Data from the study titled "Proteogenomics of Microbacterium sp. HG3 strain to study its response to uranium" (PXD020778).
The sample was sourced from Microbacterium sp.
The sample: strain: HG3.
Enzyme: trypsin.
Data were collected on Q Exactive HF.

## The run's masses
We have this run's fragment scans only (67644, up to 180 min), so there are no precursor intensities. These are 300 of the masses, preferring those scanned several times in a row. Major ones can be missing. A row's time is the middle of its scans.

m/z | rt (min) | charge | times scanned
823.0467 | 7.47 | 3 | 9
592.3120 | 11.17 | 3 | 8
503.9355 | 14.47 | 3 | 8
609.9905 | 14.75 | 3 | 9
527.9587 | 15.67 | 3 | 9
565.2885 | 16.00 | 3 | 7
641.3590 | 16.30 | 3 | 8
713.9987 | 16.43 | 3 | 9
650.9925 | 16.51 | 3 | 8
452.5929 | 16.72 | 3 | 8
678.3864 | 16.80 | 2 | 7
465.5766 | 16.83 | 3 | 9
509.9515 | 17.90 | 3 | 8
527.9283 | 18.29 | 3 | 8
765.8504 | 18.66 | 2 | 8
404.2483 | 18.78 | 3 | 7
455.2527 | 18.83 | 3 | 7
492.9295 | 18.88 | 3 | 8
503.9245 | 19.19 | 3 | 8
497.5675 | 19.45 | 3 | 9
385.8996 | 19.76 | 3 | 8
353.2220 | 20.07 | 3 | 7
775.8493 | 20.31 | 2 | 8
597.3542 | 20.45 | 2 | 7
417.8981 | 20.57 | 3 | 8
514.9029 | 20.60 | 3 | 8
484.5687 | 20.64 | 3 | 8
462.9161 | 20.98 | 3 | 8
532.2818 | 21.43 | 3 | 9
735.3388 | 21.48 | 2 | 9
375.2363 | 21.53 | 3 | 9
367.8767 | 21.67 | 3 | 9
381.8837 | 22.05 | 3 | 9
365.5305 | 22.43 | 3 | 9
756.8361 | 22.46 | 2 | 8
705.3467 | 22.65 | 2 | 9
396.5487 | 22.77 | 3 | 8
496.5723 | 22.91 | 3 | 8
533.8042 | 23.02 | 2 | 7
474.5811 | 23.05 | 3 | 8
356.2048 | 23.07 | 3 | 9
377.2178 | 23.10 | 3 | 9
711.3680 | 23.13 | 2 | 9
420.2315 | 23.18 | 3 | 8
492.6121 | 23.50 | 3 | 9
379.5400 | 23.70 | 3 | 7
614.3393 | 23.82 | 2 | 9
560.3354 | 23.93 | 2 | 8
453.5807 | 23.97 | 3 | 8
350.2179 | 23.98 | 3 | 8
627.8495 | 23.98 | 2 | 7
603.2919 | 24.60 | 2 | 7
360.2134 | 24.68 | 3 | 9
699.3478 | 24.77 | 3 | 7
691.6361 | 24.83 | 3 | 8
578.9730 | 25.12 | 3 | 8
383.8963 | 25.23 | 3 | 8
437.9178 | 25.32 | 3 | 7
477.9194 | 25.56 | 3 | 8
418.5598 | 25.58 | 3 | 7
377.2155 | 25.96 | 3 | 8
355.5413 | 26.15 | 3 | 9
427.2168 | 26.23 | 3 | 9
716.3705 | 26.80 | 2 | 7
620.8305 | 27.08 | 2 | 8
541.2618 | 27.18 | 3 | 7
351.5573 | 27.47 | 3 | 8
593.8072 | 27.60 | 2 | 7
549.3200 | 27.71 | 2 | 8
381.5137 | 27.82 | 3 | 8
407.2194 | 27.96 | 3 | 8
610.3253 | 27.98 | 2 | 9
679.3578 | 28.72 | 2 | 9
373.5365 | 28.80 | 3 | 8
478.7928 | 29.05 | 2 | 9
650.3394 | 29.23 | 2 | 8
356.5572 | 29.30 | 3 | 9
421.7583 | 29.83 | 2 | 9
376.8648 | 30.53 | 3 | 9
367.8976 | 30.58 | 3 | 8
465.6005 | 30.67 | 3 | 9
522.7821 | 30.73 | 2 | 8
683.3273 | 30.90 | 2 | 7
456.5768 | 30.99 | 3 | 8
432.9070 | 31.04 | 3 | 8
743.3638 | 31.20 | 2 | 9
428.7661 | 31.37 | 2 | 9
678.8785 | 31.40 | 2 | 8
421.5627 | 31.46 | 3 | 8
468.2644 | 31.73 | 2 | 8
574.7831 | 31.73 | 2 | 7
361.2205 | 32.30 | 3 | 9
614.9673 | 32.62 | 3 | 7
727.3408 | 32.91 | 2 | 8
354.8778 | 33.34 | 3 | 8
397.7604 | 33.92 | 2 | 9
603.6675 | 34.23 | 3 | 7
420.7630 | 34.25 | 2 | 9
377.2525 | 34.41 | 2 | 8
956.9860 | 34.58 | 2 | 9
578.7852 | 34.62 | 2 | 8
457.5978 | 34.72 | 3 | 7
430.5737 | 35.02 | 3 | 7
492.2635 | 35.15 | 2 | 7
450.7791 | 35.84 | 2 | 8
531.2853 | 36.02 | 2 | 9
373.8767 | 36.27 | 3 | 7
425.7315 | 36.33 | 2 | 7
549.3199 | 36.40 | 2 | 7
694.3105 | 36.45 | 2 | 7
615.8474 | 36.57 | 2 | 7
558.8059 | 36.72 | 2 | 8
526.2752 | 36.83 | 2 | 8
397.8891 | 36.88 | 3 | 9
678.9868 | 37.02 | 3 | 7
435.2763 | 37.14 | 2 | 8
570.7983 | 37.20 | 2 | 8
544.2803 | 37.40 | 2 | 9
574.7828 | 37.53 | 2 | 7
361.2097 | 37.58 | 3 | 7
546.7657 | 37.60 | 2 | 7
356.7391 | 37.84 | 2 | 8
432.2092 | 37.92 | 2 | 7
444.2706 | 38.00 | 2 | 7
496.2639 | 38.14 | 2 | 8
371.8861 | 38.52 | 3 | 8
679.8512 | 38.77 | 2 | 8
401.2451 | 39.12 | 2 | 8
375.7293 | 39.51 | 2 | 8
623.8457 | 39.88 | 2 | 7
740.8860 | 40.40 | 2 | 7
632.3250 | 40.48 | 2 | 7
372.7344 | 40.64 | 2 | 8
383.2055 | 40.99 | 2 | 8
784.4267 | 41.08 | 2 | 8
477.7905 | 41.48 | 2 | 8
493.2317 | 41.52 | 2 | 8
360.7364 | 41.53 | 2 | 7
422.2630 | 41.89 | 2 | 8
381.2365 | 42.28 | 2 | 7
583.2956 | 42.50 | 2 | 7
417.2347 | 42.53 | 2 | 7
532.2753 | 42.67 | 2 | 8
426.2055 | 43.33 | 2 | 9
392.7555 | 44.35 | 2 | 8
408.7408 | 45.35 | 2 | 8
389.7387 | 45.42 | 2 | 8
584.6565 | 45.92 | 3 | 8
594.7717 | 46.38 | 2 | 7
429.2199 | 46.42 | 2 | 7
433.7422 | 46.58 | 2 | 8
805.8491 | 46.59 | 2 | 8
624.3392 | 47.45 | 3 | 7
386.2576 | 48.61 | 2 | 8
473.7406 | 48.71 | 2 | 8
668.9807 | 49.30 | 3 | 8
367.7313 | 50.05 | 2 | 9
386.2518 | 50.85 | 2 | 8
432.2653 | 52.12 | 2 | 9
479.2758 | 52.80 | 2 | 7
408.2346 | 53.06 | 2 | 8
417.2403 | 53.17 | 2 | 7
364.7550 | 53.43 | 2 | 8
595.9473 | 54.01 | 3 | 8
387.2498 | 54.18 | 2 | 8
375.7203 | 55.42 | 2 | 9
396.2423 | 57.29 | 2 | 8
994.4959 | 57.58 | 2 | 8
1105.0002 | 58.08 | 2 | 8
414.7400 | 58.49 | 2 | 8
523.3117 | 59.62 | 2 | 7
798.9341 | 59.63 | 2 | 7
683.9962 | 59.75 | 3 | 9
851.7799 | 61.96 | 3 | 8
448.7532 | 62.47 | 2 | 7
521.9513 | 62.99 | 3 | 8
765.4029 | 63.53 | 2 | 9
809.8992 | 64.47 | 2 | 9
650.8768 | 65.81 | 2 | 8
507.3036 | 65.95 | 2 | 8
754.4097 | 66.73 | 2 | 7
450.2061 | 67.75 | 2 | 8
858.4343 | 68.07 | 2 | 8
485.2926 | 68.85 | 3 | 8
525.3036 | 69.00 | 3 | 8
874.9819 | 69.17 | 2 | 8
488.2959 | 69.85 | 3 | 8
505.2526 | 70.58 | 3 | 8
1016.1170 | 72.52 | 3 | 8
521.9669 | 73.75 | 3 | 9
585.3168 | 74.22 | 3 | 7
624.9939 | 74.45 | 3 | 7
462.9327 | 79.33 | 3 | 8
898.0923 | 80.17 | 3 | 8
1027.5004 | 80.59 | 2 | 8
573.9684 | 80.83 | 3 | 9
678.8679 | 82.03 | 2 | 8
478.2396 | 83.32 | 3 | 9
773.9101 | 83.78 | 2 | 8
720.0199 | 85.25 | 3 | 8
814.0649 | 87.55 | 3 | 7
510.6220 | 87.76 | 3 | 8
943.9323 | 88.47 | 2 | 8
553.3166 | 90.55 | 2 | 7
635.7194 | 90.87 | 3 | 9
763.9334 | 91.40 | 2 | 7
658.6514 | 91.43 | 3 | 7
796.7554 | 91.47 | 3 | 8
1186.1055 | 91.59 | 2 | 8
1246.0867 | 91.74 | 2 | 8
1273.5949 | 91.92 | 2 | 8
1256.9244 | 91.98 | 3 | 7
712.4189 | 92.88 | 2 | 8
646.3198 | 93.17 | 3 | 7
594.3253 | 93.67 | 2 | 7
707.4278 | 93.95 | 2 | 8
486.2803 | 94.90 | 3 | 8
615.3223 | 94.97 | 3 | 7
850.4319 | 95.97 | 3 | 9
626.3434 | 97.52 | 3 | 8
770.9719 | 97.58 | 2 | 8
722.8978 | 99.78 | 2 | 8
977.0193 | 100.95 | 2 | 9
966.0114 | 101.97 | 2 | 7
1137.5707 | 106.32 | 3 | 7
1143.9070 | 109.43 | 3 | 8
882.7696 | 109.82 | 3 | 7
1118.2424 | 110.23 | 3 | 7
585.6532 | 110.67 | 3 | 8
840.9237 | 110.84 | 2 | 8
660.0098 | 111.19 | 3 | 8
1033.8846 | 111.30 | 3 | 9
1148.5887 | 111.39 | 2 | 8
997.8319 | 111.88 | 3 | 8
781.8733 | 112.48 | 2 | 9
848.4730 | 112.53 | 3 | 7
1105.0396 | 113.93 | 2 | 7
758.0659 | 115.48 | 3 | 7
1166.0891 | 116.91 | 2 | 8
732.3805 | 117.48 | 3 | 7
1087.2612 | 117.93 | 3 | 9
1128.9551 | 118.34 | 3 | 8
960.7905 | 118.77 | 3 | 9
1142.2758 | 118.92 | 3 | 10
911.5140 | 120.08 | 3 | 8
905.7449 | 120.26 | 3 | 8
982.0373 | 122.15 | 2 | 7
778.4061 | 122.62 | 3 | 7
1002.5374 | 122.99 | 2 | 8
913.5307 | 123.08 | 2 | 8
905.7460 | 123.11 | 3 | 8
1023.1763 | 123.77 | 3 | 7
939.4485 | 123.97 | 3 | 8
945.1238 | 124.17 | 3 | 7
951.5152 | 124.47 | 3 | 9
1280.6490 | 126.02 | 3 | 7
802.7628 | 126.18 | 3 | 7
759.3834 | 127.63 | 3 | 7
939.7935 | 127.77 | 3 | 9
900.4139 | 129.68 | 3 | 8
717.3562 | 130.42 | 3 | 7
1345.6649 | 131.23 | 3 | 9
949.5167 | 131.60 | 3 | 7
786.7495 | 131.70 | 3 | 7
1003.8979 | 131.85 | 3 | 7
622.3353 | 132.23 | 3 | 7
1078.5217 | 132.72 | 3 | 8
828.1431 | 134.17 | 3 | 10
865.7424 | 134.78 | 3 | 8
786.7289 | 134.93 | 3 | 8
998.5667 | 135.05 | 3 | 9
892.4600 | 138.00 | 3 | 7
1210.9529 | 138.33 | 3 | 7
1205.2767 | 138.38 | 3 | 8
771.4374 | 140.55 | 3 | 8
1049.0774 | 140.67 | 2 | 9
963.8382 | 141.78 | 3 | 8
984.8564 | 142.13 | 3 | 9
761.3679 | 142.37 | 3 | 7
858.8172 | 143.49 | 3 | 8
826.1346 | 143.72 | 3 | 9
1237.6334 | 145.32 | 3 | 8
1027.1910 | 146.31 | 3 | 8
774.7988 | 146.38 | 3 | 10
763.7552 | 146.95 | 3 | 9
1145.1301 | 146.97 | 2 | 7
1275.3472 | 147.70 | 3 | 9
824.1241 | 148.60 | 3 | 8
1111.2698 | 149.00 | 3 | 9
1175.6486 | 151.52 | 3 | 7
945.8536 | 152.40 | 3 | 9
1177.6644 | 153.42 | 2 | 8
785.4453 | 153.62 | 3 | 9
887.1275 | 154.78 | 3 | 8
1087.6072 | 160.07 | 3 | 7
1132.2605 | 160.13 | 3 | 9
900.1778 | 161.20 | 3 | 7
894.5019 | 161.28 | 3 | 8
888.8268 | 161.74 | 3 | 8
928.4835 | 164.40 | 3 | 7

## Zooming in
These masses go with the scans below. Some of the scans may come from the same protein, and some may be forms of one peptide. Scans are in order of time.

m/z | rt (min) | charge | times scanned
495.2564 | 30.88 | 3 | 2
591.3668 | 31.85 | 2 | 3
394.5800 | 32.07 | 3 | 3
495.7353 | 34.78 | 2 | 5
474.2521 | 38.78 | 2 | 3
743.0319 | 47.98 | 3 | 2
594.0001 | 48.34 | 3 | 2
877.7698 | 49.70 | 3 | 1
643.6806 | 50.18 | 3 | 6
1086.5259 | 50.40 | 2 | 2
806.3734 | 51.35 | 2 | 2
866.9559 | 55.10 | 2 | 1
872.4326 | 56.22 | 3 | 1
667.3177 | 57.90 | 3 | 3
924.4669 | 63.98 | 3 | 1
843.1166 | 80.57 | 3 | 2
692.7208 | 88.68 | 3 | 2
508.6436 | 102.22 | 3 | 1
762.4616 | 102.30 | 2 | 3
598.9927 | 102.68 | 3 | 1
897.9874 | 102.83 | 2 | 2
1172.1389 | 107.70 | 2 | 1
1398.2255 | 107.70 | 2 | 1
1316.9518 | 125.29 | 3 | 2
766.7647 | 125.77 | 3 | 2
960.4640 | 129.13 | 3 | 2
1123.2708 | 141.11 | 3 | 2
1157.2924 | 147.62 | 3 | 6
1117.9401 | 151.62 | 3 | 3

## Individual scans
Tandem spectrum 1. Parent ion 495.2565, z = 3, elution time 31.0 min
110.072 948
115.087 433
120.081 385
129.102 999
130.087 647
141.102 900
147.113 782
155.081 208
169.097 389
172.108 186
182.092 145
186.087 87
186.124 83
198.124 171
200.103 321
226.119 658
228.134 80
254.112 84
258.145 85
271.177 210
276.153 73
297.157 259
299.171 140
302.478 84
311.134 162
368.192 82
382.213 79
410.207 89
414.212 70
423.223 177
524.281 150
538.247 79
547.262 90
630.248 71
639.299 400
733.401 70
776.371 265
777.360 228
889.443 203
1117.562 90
Peptide: APQAAGVIHTDFEK [0.99]
Source protein: Ribosome-binding ATPase YchF (ychF, A0AAD3X3V4, Microbacterium maritypicum)
Assigned peaks: 110.072 (immonium H) | 120.081 (immonium F) | 129.102 (y1-H2O) | 130.087 (y1-NH3) | 141.102 (a2) | 147.113 (y1) | 169.097 (b2) | 172.108 (int(QA-CO)) | 198.124 (int(PQ-CO)) | 200.103 (int(QA)) | 226.119 (int(PQ)) | 228.134 (int(AGV)) | 258.145 (y2-H2O) | 276.153 (y2) | 297.157 (b3) | 299.171 (int(AAGV)) | 368.192 (b4) | 423.223 (y3) | 524.281 (int(PQAAGV)) | 538.247 (y4) | 639.299 (y5) | 776.371 (y6) | 889.443 (y7)

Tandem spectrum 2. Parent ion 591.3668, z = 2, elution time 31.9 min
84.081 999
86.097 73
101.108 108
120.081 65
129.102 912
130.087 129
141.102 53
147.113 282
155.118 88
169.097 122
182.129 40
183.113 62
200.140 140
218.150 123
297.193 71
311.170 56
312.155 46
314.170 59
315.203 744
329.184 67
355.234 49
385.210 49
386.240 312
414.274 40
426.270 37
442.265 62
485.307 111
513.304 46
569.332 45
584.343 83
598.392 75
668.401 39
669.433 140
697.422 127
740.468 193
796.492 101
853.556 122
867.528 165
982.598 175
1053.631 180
Peptide: KAELAALVAPAK [0.99]
Source protein: Ribosome-binding ATPase YchF (ychF, A0AAD3X3V4, Microbacterium maritypicum)
Assigned peaks: 84.081 (immonium K-NH3) | 86.097 (immonium L/I) | 101.108 (a1) | 129.102 (y1-H2O) | 130.087 (y1-NH3) | 141.102 (int(AP-CO)) | 147.113 (y1) | 169.097 (int(AP)) | 182.129 (b2-H2O) | 183.113 (b2-NH3) | 200.140 (b2) | 218.150 (y2) | 297.193 (y3-H2O) | 311.170 (b3-H2O) | 312.155 (b3-NH3) | 314.170 (int(AEL)) | 315.203 (y3) | 329.184 (b3) | 355.234 (int(AALV)) | 385.210 (int(AELA)) | 386.240 (y4) | 414.274 (a4) | 442.265 (b4) | 485.307 (y5) | 513.304 (b5) | 584.343 (b6) | 598.392 (y6) | 669.433 (y7) | 697.422 (b7) | 740.468 (y8) | 796.492 (b8) | 853.556 (y9) | 867.528 (b9) | 982.598 (y10) | 1053.631 (y11)

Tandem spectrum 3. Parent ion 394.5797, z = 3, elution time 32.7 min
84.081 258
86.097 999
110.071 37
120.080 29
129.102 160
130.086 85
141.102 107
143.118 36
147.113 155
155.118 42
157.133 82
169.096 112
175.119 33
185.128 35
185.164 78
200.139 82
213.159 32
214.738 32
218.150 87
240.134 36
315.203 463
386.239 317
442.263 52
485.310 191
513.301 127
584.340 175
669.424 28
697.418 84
Same neutral mass as scan 2, in a different charge state. Recurring here: that scan's b6, b7, y1, y2, y3, y4, y5 and y7.
Peptide: KAELAALVAPAK [0.99]
Source protein: Ribosome-binding ATPase YchF (ychF, A0AAD3X3V4, Microbacterium maritypicum)
Assigned peaks: 84.081 (immonium K-NH3) | 86.097 (immonium L/I) | 129.102 (y1-H2O) | 130.086 (y1-NH3) | 141.102 (int(AP-CO)) | 147.113 (y1) | 157.133 (int(LA-CO)) | 169.096 (int(AP)) | 185.128 (int(LA)) | 185.164 (int(LV-CO)) | 200.139 (b2) | 213.159 (int(LV)) | 218.150 (y2) | 240.134 (int(APA)) | 315.203 (y3) | 386.239 (y4) | 442.263 (b4) | 485.310 (y5) | 513.301 (b5) | 584.340 (b6) | 669.424 (y7) | 697.418 (b7)

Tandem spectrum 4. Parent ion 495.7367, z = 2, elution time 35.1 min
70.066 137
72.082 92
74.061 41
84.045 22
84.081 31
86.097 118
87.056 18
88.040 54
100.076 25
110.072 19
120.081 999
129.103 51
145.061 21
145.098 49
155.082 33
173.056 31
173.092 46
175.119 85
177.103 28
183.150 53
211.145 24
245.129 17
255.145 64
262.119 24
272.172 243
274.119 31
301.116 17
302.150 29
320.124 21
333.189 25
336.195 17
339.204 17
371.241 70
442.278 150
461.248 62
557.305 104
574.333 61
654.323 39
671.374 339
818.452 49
Peptide: DGFNDAVPR [0.99]
Source protein: ATP-dependent zinc metalloprotease FtsH (ftsH, A0ACD4B7K3, Microbacterium maritypicum)
Assigned peaks: 70.066 (immonium P) | 72.082 (immonium V) | 87.056 (immonium N) | 88.040 (a1) | 120.081 (immonium F) | 145.061 (a2) | 173.056 (b2) | 175.119 (y1) | 255.145 (y2-NH3) | 262.119 (int(FN)) | 272.172 (y2) | 301.116 (int(NDA)) | 320.124 (b3) | 371.241 (y3) | 442.278 (y4) | 557.305 (y5) | 654.323 (y6-NH3)
Likely co-fragmented peptide: ATFPLQASR [z=2] - 173.092 (b2) | 333.189 (y3) | 461.248 (y4) | 574.333 (y5) | 818.452 (y7)

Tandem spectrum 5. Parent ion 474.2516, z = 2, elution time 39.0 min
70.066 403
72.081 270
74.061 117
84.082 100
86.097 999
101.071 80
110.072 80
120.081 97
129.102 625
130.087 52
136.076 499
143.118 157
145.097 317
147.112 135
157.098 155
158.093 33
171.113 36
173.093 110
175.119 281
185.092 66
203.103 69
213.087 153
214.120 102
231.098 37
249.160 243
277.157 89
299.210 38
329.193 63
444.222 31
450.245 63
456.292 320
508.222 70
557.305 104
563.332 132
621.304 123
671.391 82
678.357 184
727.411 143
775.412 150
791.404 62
Peptide: TAPDLFQR [0.98]
Assigned peaks: 70.066 (immonium P) | 74.061 (a1) | 86.097 (immonium L/I) | 101.071 (immonium Q) | 120.081 (immonium F) | 145.097 (a2) | 158.093 (y1-NH3) | 173.093 (b2) | 175.119 (y1) | 185.092 (int(PD-CO)) | 213.087 (int(PD)) | 450.245 (y3) | 563.332 (y4) | 678.357 (y5) | 775.412 (y6)

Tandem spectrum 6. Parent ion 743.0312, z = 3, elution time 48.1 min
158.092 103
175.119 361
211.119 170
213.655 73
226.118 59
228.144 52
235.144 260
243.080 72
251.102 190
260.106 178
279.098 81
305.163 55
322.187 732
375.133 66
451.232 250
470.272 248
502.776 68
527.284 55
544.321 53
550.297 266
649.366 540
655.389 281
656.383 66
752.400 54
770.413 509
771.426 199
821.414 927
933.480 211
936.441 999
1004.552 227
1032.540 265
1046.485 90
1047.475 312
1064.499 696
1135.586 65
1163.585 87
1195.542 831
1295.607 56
Peptide: ARLEGKDYVMQDGDVVEFR [0.99]
Source protein: Ribosome-binding ATPase YchF (ychF, A0AAD3X3V4, Microbacterium maritypicum)
Assigned peaks: 158.092 (y1-NH3) | 175.119 (y1) | 211.119 (b2-NH3) | 226.118 (y3 2+) | 228.144 (b2) | 251.102 (int(DY-CO)) | 260.106 (int(MQ)) | 279.098 (int(DY)) | 305.163 (y2-NH3) | 322.187 (y2) | 375.133 (int(MQD)) | 451.232 (y3) | 470.272 (b4) | 550.297 (y4) | 649.366 (y5) | 655.389 (b6) | 752.400 (b7-H2O) | 770.413 (b7) | 821.414 (y7) | 933.480 (b8) | 936.441 (y8) | 1004.552 (a9) | 1032.540 (b9) | 1046.485 (y9-H2O) | 1047.475 (y9-NH3) | 1064.499 (y9) | 1135.586 (a10) | 1163.585 (b10) | 1195.542 (y10)

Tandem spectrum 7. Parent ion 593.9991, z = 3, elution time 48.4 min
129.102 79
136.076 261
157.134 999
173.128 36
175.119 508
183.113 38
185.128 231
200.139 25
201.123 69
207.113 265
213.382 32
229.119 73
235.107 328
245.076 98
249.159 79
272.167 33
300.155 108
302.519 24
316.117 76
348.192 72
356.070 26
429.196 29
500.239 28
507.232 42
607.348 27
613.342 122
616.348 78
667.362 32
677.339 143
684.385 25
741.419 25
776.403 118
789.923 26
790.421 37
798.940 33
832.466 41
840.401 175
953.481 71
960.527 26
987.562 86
Peptide: ALDEAIDRVIAGPQRR [0.90]
Source protein: ATP-dependent zinc metalloprotease FtsH (ftsH, A0ACD4B7K3, Microbacterium maritypicum)
Assigned peaks: 157.134 (a2) | 175.119 (y1) | 185.128 (b2) | 201.123 (int(LD-CO)) | 229.119 (int(LD)) | 245.076 (int(DE)) | 300.155 (b3) | 429.196 (b4) | 500.239 (b5) | 613.342 (y5) | 667.362 (y6-NH3) | 684.385 (y6) | 789.923 (y14-NH3 2+) | 790.421 (y14-NH3 2+ iso1)
Likely co-fragmented peptide: AYLYGLM(+15.99)AGGR [z=2] - 235.107 (b2) | 348.192 (b3) | 507.232 (y5) | 677.339 (y7) | 840.401 (y8) | 953.481 (y9)

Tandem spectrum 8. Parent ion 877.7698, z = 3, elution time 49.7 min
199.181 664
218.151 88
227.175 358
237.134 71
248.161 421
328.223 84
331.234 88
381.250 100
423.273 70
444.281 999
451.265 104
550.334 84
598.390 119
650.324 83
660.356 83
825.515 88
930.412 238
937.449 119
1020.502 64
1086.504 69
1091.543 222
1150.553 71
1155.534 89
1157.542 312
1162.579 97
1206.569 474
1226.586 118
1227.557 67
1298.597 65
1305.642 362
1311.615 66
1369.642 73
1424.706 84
Peptide: LITAYHEGGHALAAAAM(+15.99)NYTDPVTK [0.90]
Source protein: ATP-dependent zinc metalloprotease FtsH (ftsH, A0ACD4B7K3, Microbacterium maritypicum)
Assigned peaks: 199.181 (a2) | 227.175 (b2) | 248.161 (y2) | 328.223 (b3) | 381.250 (b4-H2O) | 444.281 (y4) | 660.356 (y6) | 1020.502 (y9-CH4SO) | 1150.553 (b11) | 1155.534 (y10) | 1162.579 (y11-CH4SO)
Likely co-fragmented peptide: VTLHVDDAGVVGPYASR [z=2] - 451.265 (b4) | 550.334 (b5) | 650.324 (y6) | 1091.543 (y11) | 1206.569 (y12) | 1305.642 (y13)

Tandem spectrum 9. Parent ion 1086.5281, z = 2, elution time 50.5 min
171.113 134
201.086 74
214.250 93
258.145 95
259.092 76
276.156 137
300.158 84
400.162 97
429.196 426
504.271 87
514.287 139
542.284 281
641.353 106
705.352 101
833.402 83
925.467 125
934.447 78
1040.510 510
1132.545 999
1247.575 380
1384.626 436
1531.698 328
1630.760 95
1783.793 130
Peptide: VAEEIVFHDPTTGASNDIEK [0.99]
Source protein: ATP-dependent zinc metalloprotease FtsH (ftsH, A0ACD4B7K3, Microbacterium maritypicum)
Assigned peaks: 171.113 (b2) | 201.086 (int(AE)) | 258.145 (y2-H2O) | 259.092 (int(EE)) | 276.156 (y2) | 300.158 (b3) | 400.162 (int(FHD)) | 429.196 (b4) | 504.271 (y4) | 514.287 (a5) | 542.284 (b5) | 641.353 (b6) | 705.352 (y6) | 833.402 (y8) | 925.467 (b8) | 934.447 (y9) | 1040.510 (b9) | 1132.545 (y11) | 1247.575 (y12) | 1384.626 (y13) | 1531.698 (y14) | 1630.760 (y15) | 1783.793 (b17)

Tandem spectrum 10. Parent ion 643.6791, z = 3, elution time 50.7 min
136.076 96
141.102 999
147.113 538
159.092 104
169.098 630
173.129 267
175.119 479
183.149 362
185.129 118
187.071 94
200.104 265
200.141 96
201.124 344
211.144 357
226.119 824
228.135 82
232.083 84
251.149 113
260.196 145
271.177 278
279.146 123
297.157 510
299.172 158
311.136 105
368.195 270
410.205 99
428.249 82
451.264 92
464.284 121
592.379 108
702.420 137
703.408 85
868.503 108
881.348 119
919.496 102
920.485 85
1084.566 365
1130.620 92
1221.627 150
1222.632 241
Against scan 1, this peptide measures about 445.27 Da heavier. Recurring here: that scan's b2, b3, b4 and y1. Moved by the same mass: that scan's y3 to 868.503 (y7 here), y5 to 1084.566 (y9 here), y6 to 1221.627 (y10 here).
Peptide: APQAAGVIHTDFEKGFIK [0.99]
Source protein: Ribosome-binding ATPase YchF (ychF, A0AAD3X3V4, Microbacterium maritypicum)
Assigned peaks: 141.102 (a2) | 147.113 (y1) | 169.098 (b2) | 200.104 (int(QA)) | 226.119 (int(PQ)) | 228.135 (int(AGV)) | 251.149 (int(IH)) | 260.196 (y2) | 279.146 (b3-H2O) | 297.157 (b3) | 299.172 (int(AAGV)) | 368.195 (b4) | 451.264 (int(VIHT)) | 464.284 (y4) | 592.379 (y5) | 703.408 (y6-H2O) | 868.503 (y7) | 920.485 (y17-H2O 2+) | 1084.566 (y9) | 1221.627 (y10)

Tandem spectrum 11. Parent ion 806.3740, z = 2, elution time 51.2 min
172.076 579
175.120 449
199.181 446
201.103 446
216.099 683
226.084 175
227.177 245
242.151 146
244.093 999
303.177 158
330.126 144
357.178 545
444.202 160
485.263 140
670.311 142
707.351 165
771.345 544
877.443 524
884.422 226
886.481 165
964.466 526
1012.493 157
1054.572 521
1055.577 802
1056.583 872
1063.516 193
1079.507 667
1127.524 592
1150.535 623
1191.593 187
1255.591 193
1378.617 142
Peptide: NELQDQLTYAM(+15.99)GGR [0.99]
Source protein: ATP-dependent zinc metalloprotease FtsH (ftsH, A0ACD4B7K3, Microbacterium maritypicum)
Assigned peaks: 175.120 (y1) | 216.099 (a2) | 226.084 (b2-H2O) | 244.093 (b2) | 357.178 (b3) | 670.311 (y6) | 707.351 (y7-CH4SO) | 771.345 (y7) | 884.422 (y8) | 1012.493 (y9) | 1063.516 (y10-CH4SO) | 1127.524 (y10) | 1255.591 (y11)

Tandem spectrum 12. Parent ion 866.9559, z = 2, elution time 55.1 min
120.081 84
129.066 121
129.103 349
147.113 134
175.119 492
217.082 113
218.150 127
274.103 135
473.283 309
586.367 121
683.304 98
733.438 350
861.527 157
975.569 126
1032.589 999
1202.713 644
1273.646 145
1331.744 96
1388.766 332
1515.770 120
Peptide: GASEGEGLGNKFLANIR [0.99]
Source protein: Ribosome-binding ATPase YchF (ychF, A0AAD3X3V4, Microbacterium maritypicum)
Assigned peaks: 120.081 (immonium F) | 129.066 (b2) | 175.119 (y1) | 217.082 (int(SE)) | 274.103 (int(SEG)) | 473.283 (y4) | 586.367 (y5) | 683.304 (b8-H2O) | 733.438 (y6) | 861.527 (y7) | 975.569 (y8) | 1032.589 (y9) | 1202.713 (y11) | 1331.744 (y12) | 1388.766 (y13)

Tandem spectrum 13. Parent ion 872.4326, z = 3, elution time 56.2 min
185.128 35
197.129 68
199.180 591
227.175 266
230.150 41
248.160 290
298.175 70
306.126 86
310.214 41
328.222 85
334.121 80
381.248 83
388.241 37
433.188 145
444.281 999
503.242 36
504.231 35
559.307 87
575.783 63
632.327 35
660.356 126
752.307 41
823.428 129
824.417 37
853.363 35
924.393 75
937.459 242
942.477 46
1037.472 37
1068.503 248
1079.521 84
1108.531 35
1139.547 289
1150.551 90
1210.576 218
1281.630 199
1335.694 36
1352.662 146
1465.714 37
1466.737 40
Relative to scan 8, this peptide measures about 16.01 Da lighter. Shared peaks include scan 8's b2, b3, b11, y2, y4 and y6. Moved by the same mass: that scan's y10 to 1139.547.
Peptide: LITAYHEGGHALAAAAMNYTDPVTK [0.99]
Source protein: ATP-dependent zinc metalloprotease FtsH (ftsH, A0ACD4B7K3, Microbacterium maritypicum)
Assigned peaks: 185.128 (int(AL)) | 197.129 (int(PV)) | 199.180 (a2) | 227.175 (b2) | 230.150 (y2-H2O) | 248.160 (y2) | 298.175 (int(PVT)) | 310.214 (b3-H2O) | 328.222 (b3) | 381.248 (b4-H2O) | 444.281 (y4) | 559.307 (y5) | 575.783 (b11 2+) | 632.327 (b12 2+) | 660.356 (y6) | 823.428 (y7) | 937.459 (y8) | 942.477 (b9) | 1068.503 (y9) | 1079.521 (b10) | 1139.547 (y10) | 1150.551 (b11) | 1210.576 (y11) | 1281.630 (y12) | 1352.662 (y13) | 1465.714 (y14)

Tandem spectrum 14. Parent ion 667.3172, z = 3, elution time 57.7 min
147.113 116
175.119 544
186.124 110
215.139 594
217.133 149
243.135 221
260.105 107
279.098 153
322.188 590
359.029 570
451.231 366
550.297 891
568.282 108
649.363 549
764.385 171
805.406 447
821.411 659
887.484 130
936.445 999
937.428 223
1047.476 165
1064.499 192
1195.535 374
Against scan 6, this peptide measures about 227.14 Da lighter. Shared peaks include scan 6's y1, y2, y3, y4, y5, y7 and y10. Shifted by that mass: that scan's b4 to 243.135 (b2 here), b9 to 805.406 (b7 here), b10 to 936.445 (b8 here).
Peptide: LEGKDYVMQDGDVVEFR [0.99]
Source protein: Ribosome-binding ATPase YchF (ychF, A0AAD3X3V4, Microbacterium maritypicum)
Assigned peaks: 175.119 (y1) | 186.124 (int(GK)) | 215.139 (a2) | 243.135 (b2) | 260.105 (int(MQ)) | 279.098 (int(DY)) | 322.188 (y2) | 451.231 (y3) | 550.297 (y4) | 649.363 (y5) | 764.385 (y6) | 805.406 (b7) | 821.411 (y7) | 936.445 (b8) | 1047.476 (b9-NH3) | 1064.499 (b9) | 1195.535 (y10)

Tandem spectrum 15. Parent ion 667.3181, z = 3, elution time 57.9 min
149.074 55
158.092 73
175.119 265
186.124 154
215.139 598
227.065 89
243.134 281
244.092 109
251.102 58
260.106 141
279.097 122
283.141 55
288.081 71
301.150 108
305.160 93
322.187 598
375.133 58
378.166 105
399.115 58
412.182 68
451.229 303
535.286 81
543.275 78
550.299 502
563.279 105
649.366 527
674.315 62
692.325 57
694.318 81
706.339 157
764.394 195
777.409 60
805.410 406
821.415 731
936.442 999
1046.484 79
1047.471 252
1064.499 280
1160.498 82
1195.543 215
The same precursor as scan 14 and at about the same time. Shared peaks include scan 14's y1, y2, y3, y4, y5, y6, y7 and y10.
Peptide: LEGKDYVMQDGDVVEFR [0.99]
Source protein: Ribosome-binding ATPase YchF (ychF, A0AAD3X3V4, Microbacterium maritypicum)
Assigned peaks: 158.092 (y1-NH3) | 175.119 (y1) | 186.124 (int(GK)) | 215.139 (a2) | 243.134 (b2) | 244.092 (int(QD)) | 251.102 (int(DY-CO)) | 260.106 (int(MQ)) | 279.097 (int(DY)) | 288.081 (int(DGD)) | 301.150 (int(GKD)) | 305.160 (y2-NH3) | 322.187 (y2) | 375.133 (int(MQD)) | 378.166 (int(DYV)) | 451.229 (y3) | 543.275 (b5) | 550.299 (y4) | 649.366 (y5) | 706.339 (b6) | 764.394 (y6) | 777.409 (a7) | 805.410 (b7) | 821.415 (y7) | 936.442 (b8) | 1047.471 (b9-NH3) | 1064.499 (b9) | 1195.543 (y10)

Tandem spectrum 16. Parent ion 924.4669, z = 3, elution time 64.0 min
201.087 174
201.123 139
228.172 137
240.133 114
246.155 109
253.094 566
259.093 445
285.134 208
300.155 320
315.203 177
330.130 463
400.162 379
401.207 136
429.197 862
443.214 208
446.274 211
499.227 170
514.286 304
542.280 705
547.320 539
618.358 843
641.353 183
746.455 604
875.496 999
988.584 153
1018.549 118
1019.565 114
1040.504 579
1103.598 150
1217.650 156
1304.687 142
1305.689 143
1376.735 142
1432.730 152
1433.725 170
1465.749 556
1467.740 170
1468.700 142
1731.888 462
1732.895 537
Relative to scan 9, this peptide measures about 599.34 Da heavier. The peaks in common include scan 9's b3, b4, b5, b6 and b9. Moved by the same mass: scan 9's y2 to 875.496 (y8 here), y4 to 1103.598 (y10 here), y6 to 1304.687 (y12 here), y8 to 1432.730 (y14 here), y11 to 1731.888 (y17 here).
Peptide: VAEEIVFHDPTTGASNDIEKATSIAR [0.99]
Source protein: ATP-dependent zinc metalloprotease FtsH (ftsH, A0ACD4B7K3, Microbacterium maritypicum)
Assigned peaks: 201.087 (int(AE)) | 201.123 (int(SI)) | 246.155 (y2) | 253.094 (int(HD)) | 259.093 (int(EE)) | 285.134 (int(FH)) | 300.155 (b3) | 330.130 (int(AEE)) | 400.162 (int(FHD)) | 429.197 (b4) | 443.214 (int(AEEI)) | 446.274 (y4) | 499.227 (int(VFHD)) | 514.286 (a5) | 542.280 (b5) | 547.320 (y5) | 618.358 (y6) | 641.353 (b6) | 746.455 (y7) | 875.496 (y8) | 988.584 (y9) | 1040.504 (b9) | 1103.598 (y10) | 1217.650 (y11) | 1304.687 (y12) | 1305.689 (y12 iso1) | 1432.730 (y14) | 1433.725 (y14 iso1) | 1467.740 (b14) | 1731.888 (y17) | 1732.895 (y17 iso1)

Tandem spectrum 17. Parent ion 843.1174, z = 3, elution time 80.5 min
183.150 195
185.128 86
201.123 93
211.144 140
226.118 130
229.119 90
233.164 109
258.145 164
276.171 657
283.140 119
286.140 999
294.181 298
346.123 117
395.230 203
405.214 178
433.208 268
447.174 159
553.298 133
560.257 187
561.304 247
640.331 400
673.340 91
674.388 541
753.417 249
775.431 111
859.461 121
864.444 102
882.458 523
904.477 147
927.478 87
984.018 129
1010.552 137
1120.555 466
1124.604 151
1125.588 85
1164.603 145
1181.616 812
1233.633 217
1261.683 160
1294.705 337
Peptide: GDIFKITTEDIIGNKEISGTTFK [0.99]
Assigned peaks: 201.123 (int(IS)) | 229.119 (int(DI)) | 258.145 (a3) | 276.171 (y2-H2O) | 286.140 (b3) | 294.181 (y2) | 346.123 (int(TED)) | 395.230 (y3) | 405.214 (a4) | 433.208 (b4) | 447.174 (int(TTED)) | 553.298 (y5) | 561.304 (b5) | 640.331 (y6) | 674.388 (b6) | 753.417 (y7) | 775.431 (b7) | 859.461 (b8-NH3) | 864.444 (y8-H2O) | 882.458 (y8) | 927.478 (y17 2+) | 984.018 (y18 2+) | 1010.552 (y9) | 1120.555 (b10) | 1124.604 (y10) | 1181.616 (y11) | 1233.633 (b11) | 1294.705 (y12)

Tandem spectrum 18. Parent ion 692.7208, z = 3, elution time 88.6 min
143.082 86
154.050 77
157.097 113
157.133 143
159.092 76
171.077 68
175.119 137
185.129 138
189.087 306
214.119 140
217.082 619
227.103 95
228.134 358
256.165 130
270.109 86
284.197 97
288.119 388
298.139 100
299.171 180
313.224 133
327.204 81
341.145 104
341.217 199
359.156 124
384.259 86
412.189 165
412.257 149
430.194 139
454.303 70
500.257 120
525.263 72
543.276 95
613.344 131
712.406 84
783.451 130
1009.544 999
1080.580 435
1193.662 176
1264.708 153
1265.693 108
Peptide: SEAAALLGVAIAPEAVITSHR [0.99]
Assigned peaks: 143.082 (int(AA)) | 157.097 (int(GV)) | 157.133 (int(AL-CO)) | 175.119 (y1) | 185.129 (int(AL)) | 189.087 (a2) | 214.119 (int(AAA)) | 217.082 (b2) | 227.103 (int(PE)) | 228.134 (int(GVA)) | 256.165 (int(AAL)) | 270.109 (b3-H2O) | 284.197 (int(LLG)) | 288.119 (b3) | 298.139 (int(APE)) | 327.204 (int(AAAL)) | 341.145 (b4-H2O) | 341.217 (int(LGVA)) | 359.156 (b4) | 430.194 (b5) | 500.257 (y4) | 525.263 (b6-H2O) | 543.276 (b6) | 613.344 (y5) | 712.406 (y6) | 783.451 (y7) | 1009.544 (y9) | 1080.580 (y10) | 1193.662 (y11) | 1264.708 (y12)

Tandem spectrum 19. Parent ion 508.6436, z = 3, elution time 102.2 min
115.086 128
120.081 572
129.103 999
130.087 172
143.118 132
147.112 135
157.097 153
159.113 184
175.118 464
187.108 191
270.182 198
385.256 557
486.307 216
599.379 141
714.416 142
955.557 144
Peptide: GVLLSVAGIDLTPIR [0.99]
Source protein: Ribosome-binding ATPase YchF (ychF, A0AAD3X3V4, Microbacterium maritypicum)
Assigned peaks: 129.103 (a2) | 157.097 (b2) | 159.113 (int(SV-CO)) | 175.118 (y1) | 187.108 (int(SV)) | 270.182 (b3) | 385.256 (y3) | 486.307 (y4) | 714.416 (y6) | 955.557 (y9)

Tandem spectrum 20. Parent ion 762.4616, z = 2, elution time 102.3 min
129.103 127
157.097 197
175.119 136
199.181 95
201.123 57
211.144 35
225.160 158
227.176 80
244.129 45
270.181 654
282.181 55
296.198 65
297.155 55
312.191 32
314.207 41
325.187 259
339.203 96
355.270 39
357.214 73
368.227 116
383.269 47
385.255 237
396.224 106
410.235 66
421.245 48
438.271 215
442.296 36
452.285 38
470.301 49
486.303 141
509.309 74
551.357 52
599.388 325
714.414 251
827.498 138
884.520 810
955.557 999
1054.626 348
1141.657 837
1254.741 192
Same neutral mass as scan 19, in a different charge state and at about the same time. Recurring here: that scan's b2, b3, y1, y3, y4, y6 and y9.
Peptide: GVLLSVAGIDLTPIR [0.99]
Source protein: Ribosome-binding ATPase YchF (ychF, A0AAD3X3V4, Microbacterium maritypicum)
Assigned peaks: 129.103 (a2) | 157.097 (b2) | 175.119 (y1) | 199.181 (int(LL-CO)) | 201.123 (int(LS)) | 211.144 (int(PI)) | 227.176 (int(LL)) | 270.181 (b3) | 296.198 (int(LLS-H2O)) | 312.191 (int(LTP)) | 314.207 (int(LLS)) | 355.270 (a4) | 368.227 (y3-NH3) | 383.269 (b4) | 385.255 (y3) | 452.285 (b5-H2O) | 470.301 (b5) | 486.303 (y4) | 551.357 (b6-H2O) | 599.388 (y5) | 714.414 (y6) | 827.498 (y7) | 884.520 (y8) | 955.557 (y9) | 1054.626 (y10) | 1141.657 (y11) | 1254.741 (y12)

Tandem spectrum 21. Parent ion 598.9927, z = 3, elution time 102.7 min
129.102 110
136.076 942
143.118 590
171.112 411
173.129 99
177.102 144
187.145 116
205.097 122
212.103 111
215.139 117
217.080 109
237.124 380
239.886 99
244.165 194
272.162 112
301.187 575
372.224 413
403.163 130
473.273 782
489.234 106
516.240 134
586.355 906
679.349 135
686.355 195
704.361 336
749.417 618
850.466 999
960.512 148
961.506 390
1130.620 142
Peptide: IGFDTLGLQTYLTAGPK [0.99]
Source protein: Ribosome-binding ATPase YchF (ychF, A0AAD3X3V4, Microbacterium maritypicum)
Assigned peaks: 129.102 (y1-H2O) | 136.076 (immonium Y) | 143.118 (a2) | 171.112 (b2) | 177.102 (int(GF-CO)) | 187.145 (int(TL-CO)) | 205.097 (int(GF)) | 215.139 (int(TL)) | 217.080 (int(DT)) | 244.165 (y2) | 272.162 (int(TLG)) | 301.187 (y3) | 372.224 (y4) | 473.273 (y5) | 516.240 (b5-H2O) | 586.355 (y6) | 686.355 (b7-H2O) | 704.361 (b7) | 749.417 (y7) | 850.466 (y8) | 960.512 (y9-H2O) | 961.506 (y9-NH3) | 1130.620 (y11-H2O)

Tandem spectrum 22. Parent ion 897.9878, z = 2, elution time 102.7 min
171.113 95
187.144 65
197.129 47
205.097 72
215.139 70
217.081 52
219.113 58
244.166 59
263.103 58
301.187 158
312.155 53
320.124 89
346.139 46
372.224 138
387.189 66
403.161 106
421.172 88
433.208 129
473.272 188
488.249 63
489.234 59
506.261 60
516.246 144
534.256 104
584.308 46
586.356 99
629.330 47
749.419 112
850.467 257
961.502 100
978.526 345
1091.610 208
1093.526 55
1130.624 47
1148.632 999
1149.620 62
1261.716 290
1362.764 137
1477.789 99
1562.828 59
Same neutral mass as scan 21, in a different charge state and at about the same time. Shared peaks include that scan's b2, y2, y3, y4, y5, y6, y7 and y8.
Peptide: IGFDTLGLQTYLTAGPK [0.99]
Source protein: Ribosome-binding ATPase YchF (ychF, A0AAD3X3V4, Microbacterium maritypicum)
Assigned peaks: 171.113 (b2) | 187.144 (int(TL-CO)) | 197.129 (int(TL-H2O)) | 205.097 (int(GF)) | 215.139 (int(TL)) | 217.081 (int(DT)) | 244.166 (y2) | 263.103 (int(FD)) | 301.187 (y3) | 320.124 (int(GFD)) | 372.224 (y4) | 387.189 (int(DTLG)) | 421.172 (int(GFDT)) | 433.208 (b4) | 473.272 (y5) | 506.261 (a5) | 516.246 (b5-H2O) | 534.256 (b5) | 586.356 (y6) | 629.330 (b6-H2O) | 749.419 (y7) | 850.467 (y8) | 961.502 (y9-NH3) | 978.526 (y9) | 1091.610 (y10) | 1130.624 (y11-H2O) | 1148.632 (y11) | 1261.716 (y12) | 1362.764 (y13) | 1477.789 (y14)

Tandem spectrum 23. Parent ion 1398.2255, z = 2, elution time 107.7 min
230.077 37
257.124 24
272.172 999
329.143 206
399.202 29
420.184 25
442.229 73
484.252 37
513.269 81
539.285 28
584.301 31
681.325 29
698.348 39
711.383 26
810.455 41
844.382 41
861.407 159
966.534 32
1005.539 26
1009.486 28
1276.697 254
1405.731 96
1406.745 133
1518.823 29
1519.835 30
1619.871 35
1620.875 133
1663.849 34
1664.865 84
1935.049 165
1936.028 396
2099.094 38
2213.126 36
Peptide: NDVLAANYPFATIEPNVGVVNLPDPR [0.99]
Source protein: Ribosome-binding ATPase YchF (ychF, A0AAD3X3V4, Microbacterium maritypicum)
Assigned peaks: 230.077 (b2) | 257.124 (int(AAN)) | 272.172 (y2) | 329.143 (b3) | 420.184 (int(AANY)) | 442.229 (b4) | 484.252 (y4) | 513.269 (b5) | 584.301 (b6) | 681.325 (b7-NH3) | 698.348 (b7) | 711.383 (y6) | 810.455 (y7) | 844.382 (b8-NH3) | 861.407 (b8) | 966.534 (y9) | 1276.697 (y12) | 1405.731 (y13) | 1406.745 (y13 iso1) | 1518.823 (y14) | 1519.835 (y14 iso1) | 1619.871 (y15) | 1935.049 (y18)

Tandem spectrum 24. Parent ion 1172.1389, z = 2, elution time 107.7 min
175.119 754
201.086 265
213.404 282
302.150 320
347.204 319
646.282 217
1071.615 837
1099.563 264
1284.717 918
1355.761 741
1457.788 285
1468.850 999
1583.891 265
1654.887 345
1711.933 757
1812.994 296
Peptide: KTPGFTGADLANVLNEAALLTAR [0.90]
Source protein: ATP-dependent zinc metalloprotease FtsH (ftsH, A0ACD4B7K3, Microbacterium maritypicum)
Assigned peaks: 175.119 (y1) | 201.086 (int(EA)) | 302.150 (int(PGF)) | 347.204 (y3) | 1071.615 (y10) | 1099.563 (y22-NH3 2+) | 1284.717 (y12) | 1355.761 (y13) | 1468.850 (y14) | 1583.891 (y15) | 1711.933 (y17) | 1812.994 (y18)

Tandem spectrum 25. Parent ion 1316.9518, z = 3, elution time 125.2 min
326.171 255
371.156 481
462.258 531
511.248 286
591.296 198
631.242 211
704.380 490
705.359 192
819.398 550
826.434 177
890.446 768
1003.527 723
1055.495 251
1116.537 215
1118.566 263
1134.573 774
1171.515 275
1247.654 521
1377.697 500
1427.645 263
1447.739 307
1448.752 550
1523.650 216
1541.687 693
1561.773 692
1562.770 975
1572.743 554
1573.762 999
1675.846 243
Peptide: GFADDDVVHVDGTVNPASDMETINAELMLADLETVDK at M+2 [0.75] or GFADDDVVHVDGTVNPASDMETIN(+0.98)AELMLADLETVDK at M+1 [0.15]
Either deamidation, or the instrument picked a heavier isotope.
Source protein: Ribosome-binding ATPase YchF (ychF, A0AAD3X3V4, Microbacterium maritypicum)
Assigned peaks for the first candidate: 371.156 (int(PASD)) | 462.258 (y4) | 591.296 (y5) | 631.242 (int(PASDME)) | 704.380 (y6) | 819.398 (y7) | 890.446 (y8) | 1003.527 (y9) | 1055.495 (b10) | 1134.573 (y10) | 1247.654 (y11) | 1427.645 (b14) | 1447.739 (y13) | 1448.752 (y13 iso1) | 1523.650 (b15-H2O) | 1541.687 (b15) | 1561.773 (y14) | 1562.770 (y14 iso1)

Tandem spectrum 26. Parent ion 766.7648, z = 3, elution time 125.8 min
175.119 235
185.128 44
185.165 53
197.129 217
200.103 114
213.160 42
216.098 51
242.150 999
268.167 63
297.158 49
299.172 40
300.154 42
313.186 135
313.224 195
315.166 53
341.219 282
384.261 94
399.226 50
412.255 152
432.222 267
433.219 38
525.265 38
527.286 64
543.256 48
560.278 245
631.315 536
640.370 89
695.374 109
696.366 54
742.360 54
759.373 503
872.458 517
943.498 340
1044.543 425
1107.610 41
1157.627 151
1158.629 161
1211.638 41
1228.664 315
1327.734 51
Peptide: LQGIMESLLLLARLDEGVATR [0.25]
Assigned peaks: 175.119 (y1) | 242.150 (b2) | 299.172 (b3) | 384.261 (a4) | 412.255 (b4) | 759.373 (b7) | 872.458 (b8)

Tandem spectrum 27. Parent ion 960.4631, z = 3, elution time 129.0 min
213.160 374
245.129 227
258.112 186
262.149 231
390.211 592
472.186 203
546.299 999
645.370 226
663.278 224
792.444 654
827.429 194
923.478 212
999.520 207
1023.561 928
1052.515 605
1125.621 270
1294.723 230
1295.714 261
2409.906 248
Peptide: AVAGEAGAPFYSISGSDFVEMFVGVGASR at M+1 [0.90]
Source protein: ATP-dependent zinc metalloprotease FtsH (ftsH, A0ACD4B7K3, Microbacterium maritypicum)
Assigned peaks: 245.129 (int(PF)) | 262.149 (y2) | 390.211 (y4) | 546.299 (y6) | 645.370 (y7) | 792.444 (y8) | 923.478 (y9) | 1052.515 (y10)

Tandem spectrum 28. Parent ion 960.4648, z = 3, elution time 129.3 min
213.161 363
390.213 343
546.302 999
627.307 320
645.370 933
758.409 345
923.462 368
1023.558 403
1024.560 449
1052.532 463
Peptide: AVAGEAGAPFYSISGSDFVEMFVGVGASR at M+1 [0.60]
Source protein: ATP-dependent zinc metalloprotease FtsH (ftsH, A0ACD4B7K3, Microbacterium maritypicum), if the peptide is right
Assigned peaks: 390.213 (y4) | 546.302 (y6) | 627.307 (b8) | 645.370 (y7) | 923.462 (y9) | 1052.532 (y10)

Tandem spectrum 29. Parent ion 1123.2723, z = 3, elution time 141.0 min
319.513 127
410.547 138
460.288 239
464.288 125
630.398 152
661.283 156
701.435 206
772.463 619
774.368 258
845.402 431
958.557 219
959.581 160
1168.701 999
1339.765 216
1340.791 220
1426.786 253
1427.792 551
Peptide: ADVM(+15.99)DLLAPLGPVYQAGTLSGNPLSVAAGLATLR [0.90]
Assigned peaks: 460.288 (y4) | 464.288 (int(PLGPV)) | 630.398 (y6) | 661.283 (b6) | 701.435 (y7) | 772.463 (y8) | 774.368 (b7) | 845.402 (b8) | 958.557 (y10) | 1168.701 (y12) | 1339.765 (y14) | 1426.786 (y15)

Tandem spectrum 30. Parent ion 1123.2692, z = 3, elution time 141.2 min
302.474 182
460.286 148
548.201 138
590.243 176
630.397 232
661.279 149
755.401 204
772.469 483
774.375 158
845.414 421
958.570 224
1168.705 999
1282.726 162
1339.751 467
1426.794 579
Same precursor as scan 29 and at about the same time. Shared peaks include that scan's b8, y4, y6, y8, y10, y12, y14 and y15.
Peptide: ADVM(+15.99)DLLAPLGPVYQAGTLSGNPLSVAAGLATLR [0.90]
Assigned peaks: 460.286 (y4) | 548.201 (b5) | 630.397 (y6) | 661.279 (b6) | 772.469 (y8) | 774.375 (b7) | 845.414 (b8) | 958.570 (y10) | 1168.705 (y12) | 1282.726 (y13) | 1339.751 (y14) | 1426.794 (y15)

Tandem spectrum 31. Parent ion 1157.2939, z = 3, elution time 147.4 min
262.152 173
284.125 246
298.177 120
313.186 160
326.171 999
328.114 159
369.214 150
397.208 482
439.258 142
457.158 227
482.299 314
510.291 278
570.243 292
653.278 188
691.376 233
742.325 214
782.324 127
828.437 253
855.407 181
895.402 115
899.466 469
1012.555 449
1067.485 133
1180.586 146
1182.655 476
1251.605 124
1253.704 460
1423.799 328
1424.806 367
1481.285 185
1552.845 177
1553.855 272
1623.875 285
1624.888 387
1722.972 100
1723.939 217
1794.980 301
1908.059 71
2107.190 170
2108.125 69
Peptide: IAPDLPDDEITAIAQLAVAEGLAGIIAHNTTISR [0.90]
Assigned peaks: 262.152 (y2) | 284.125 (int(APD)) | 313.186 (int(IAQ)) | 326.171 (int(PDL)) | 328.114 (int(PDD)) | 369.214 (a4) | 397.208 (b4) | 457.158 (int(PDDE)) | 482.299 (a5) | 510.291 (b5) | 570.243 (int(PDDEI)) | 653.278 (int(PDLPDD)) | 691.376 (y6) | 828.437 (y7) | 899.466 (y8) | 1012.555 (y9) | 1180.586 (b11) | 1182.655 (y11) | 1251.605 (b12) | 1253.704 (y12) | 1423.799 (y14) | 1424.806 (y14 iso1) | 1552.845 (y15) | 1553.855 (y15 iso1) | 1623.875 (y16) | 1624.888 (y16 iso1) | 1722.972 (y17)

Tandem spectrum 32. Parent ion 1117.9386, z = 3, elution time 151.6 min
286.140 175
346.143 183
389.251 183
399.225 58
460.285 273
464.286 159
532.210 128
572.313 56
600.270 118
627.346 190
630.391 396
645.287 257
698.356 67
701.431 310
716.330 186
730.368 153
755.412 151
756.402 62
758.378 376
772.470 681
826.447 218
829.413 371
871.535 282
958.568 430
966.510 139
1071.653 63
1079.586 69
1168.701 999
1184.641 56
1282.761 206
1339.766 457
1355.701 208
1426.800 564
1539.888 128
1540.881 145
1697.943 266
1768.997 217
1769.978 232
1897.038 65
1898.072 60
Relative to scan 30, this peptide measures about 15.99 Da lighter. The peaks in common include scan 30's y4, y6, y8, y10, y12, y14 and y15. Shifted by that mass: scan 30's b5 to 532.210, b6 to 645.287, b7 to 758.378, b8 to 829.413.
Peptide: ADVMDLLAPLGPVYQAGTLSGNPLSVAAGLATLR [0.99]
Assigned peaks: 286.140 (b3) | 346.143 (int(DVM)) | 389.251 (y3) | 460.285 (y4) | 464.286 (int(PLGPV)) | 532.210 (b5) | 627.346 (int(PLGPVY)) | 630.391 (y6) | 645.287 (b6) | 701.431 (y7) | 758.378 (b7) | 772.470 (y8) | 829.413 (b8) | 871.535 (y9) | 958.568 (y10) | 1071.653 (y11) | 1168.701 (y12) | 1282.761 (y13) | 1339.766 (y14) | 1426.800 (y15) | 1539.888 (y16) | 1540.881 (y16 iso1) | 1697.943 (y18) | 1768.997 (y19) | 1897.038 (y20)

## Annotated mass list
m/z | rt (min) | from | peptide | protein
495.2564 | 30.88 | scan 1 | APQAAGVIHTDFEK | ychF
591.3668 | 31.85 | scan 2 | KAELAALVAPAK | ychF
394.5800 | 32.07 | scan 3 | KAELAALVAPAK | ychF
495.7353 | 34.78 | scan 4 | DGFNDAVPR | ftsH
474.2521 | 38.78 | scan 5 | TAPDLFQR | -
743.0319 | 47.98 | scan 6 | ARLEGKDYVMQDGDVVEFR | ychF
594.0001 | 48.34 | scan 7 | ALDEAIDRVIAGPQRR | ftsH
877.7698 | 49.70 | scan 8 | LITAYHEGGHALAAAAM(+15.99)NYTDPVTK | ftsH
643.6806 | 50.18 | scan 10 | APQAAGVIHTDFEKGFIK | ychF
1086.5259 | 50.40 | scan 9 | VAEEIVFHDPTTGASNDIEK | ftsH
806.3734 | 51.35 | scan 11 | NELQDQLTYAM(+15.99)GGR | ftsH
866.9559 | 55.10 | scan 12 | GASEGEGLGNKFLANIR | ychF
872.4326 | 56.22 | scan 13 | LITAYHEGGHALAAAAMNYTDPVTK | ftsH
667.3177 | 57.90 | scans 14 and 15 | LEGKDYVMQDGDVVEFR | ychF
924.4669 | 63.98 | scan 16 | VAEEIVFHDPTTGASNDIEKATSIAR | ftsH
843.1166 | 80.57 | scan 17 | GDIFKITTEDIIGNKEISGTTFK | -
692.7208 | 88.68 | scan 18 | SEAAALLGVAIAPEAVITSHR | -
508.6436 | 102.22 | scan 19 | GVLLSVAGIDLTPIR | ychF
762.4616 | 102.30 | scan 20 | GVLLSVAGIDLTPIR | ychF
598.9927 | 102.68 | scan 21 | IGFDTLGLQTYLTAGPK | ychF
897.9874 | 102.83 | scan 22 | IGFDTLGLQTYLTAGPK | ychF
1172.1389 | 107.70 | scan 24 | KTPGFTGADLANVLNEAALLTAR | ftsH
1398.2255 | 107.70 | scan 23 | NDVLAANYPFATIEPNVGVVNLPDPR | ychF
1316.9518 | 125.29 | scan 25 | GFADDDVVHVDGTVNPASDMETINAELMLADLETVDK at M+2 (uncertain) | ychF
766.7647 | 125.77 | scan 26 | LQGIMESLLLLARLDEGVATR (only a guess) | -
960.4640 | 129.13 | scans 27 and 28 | AVAGEAGAPFYSISGSDFVEMFVGVGASR at M+1 | ftsH
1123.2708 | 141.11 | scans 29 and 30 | ADVM(+15.99)DLLAPLGPVYQAGTLSGNPLSVAAGLATLR | -
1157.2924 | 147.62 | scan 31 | IAPDLPDDEITAIAQLAVAEGLAGIIAHNTTISR | -
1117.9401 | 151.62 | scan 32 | ADVMDLLAPLGPVYQAGTLSGNPLSVAAGLATLR | -

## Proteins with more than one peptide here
- Scans 1, 2, 3, 6, 10, 12, 14, 15, 19, 20, 21, 22, 23 and 25: 10 peptides of Ribosome-binding ATPase YchF (ychF, A0AAD3X3V4, Microbacterium maritypicum). These scans cover residues 25-50, 79-95, 106-142, 174-188, 215-226, 266-282, 295-312 and 336-354 of its 357 residues.
- Scans 4, 7, 8, 9, 11, 13, 16, 24 and 27: 8 peptides of ATP-dependent zinc metalloprotease FtsH (ftsH, A0ACD4B7K3, Microbacterium maritypicum). These scans cover residues 100-108, 216-244, 364-386, 396-411, 421-445 and 472-511 of its 666 residues. Scan 28 may belong here too.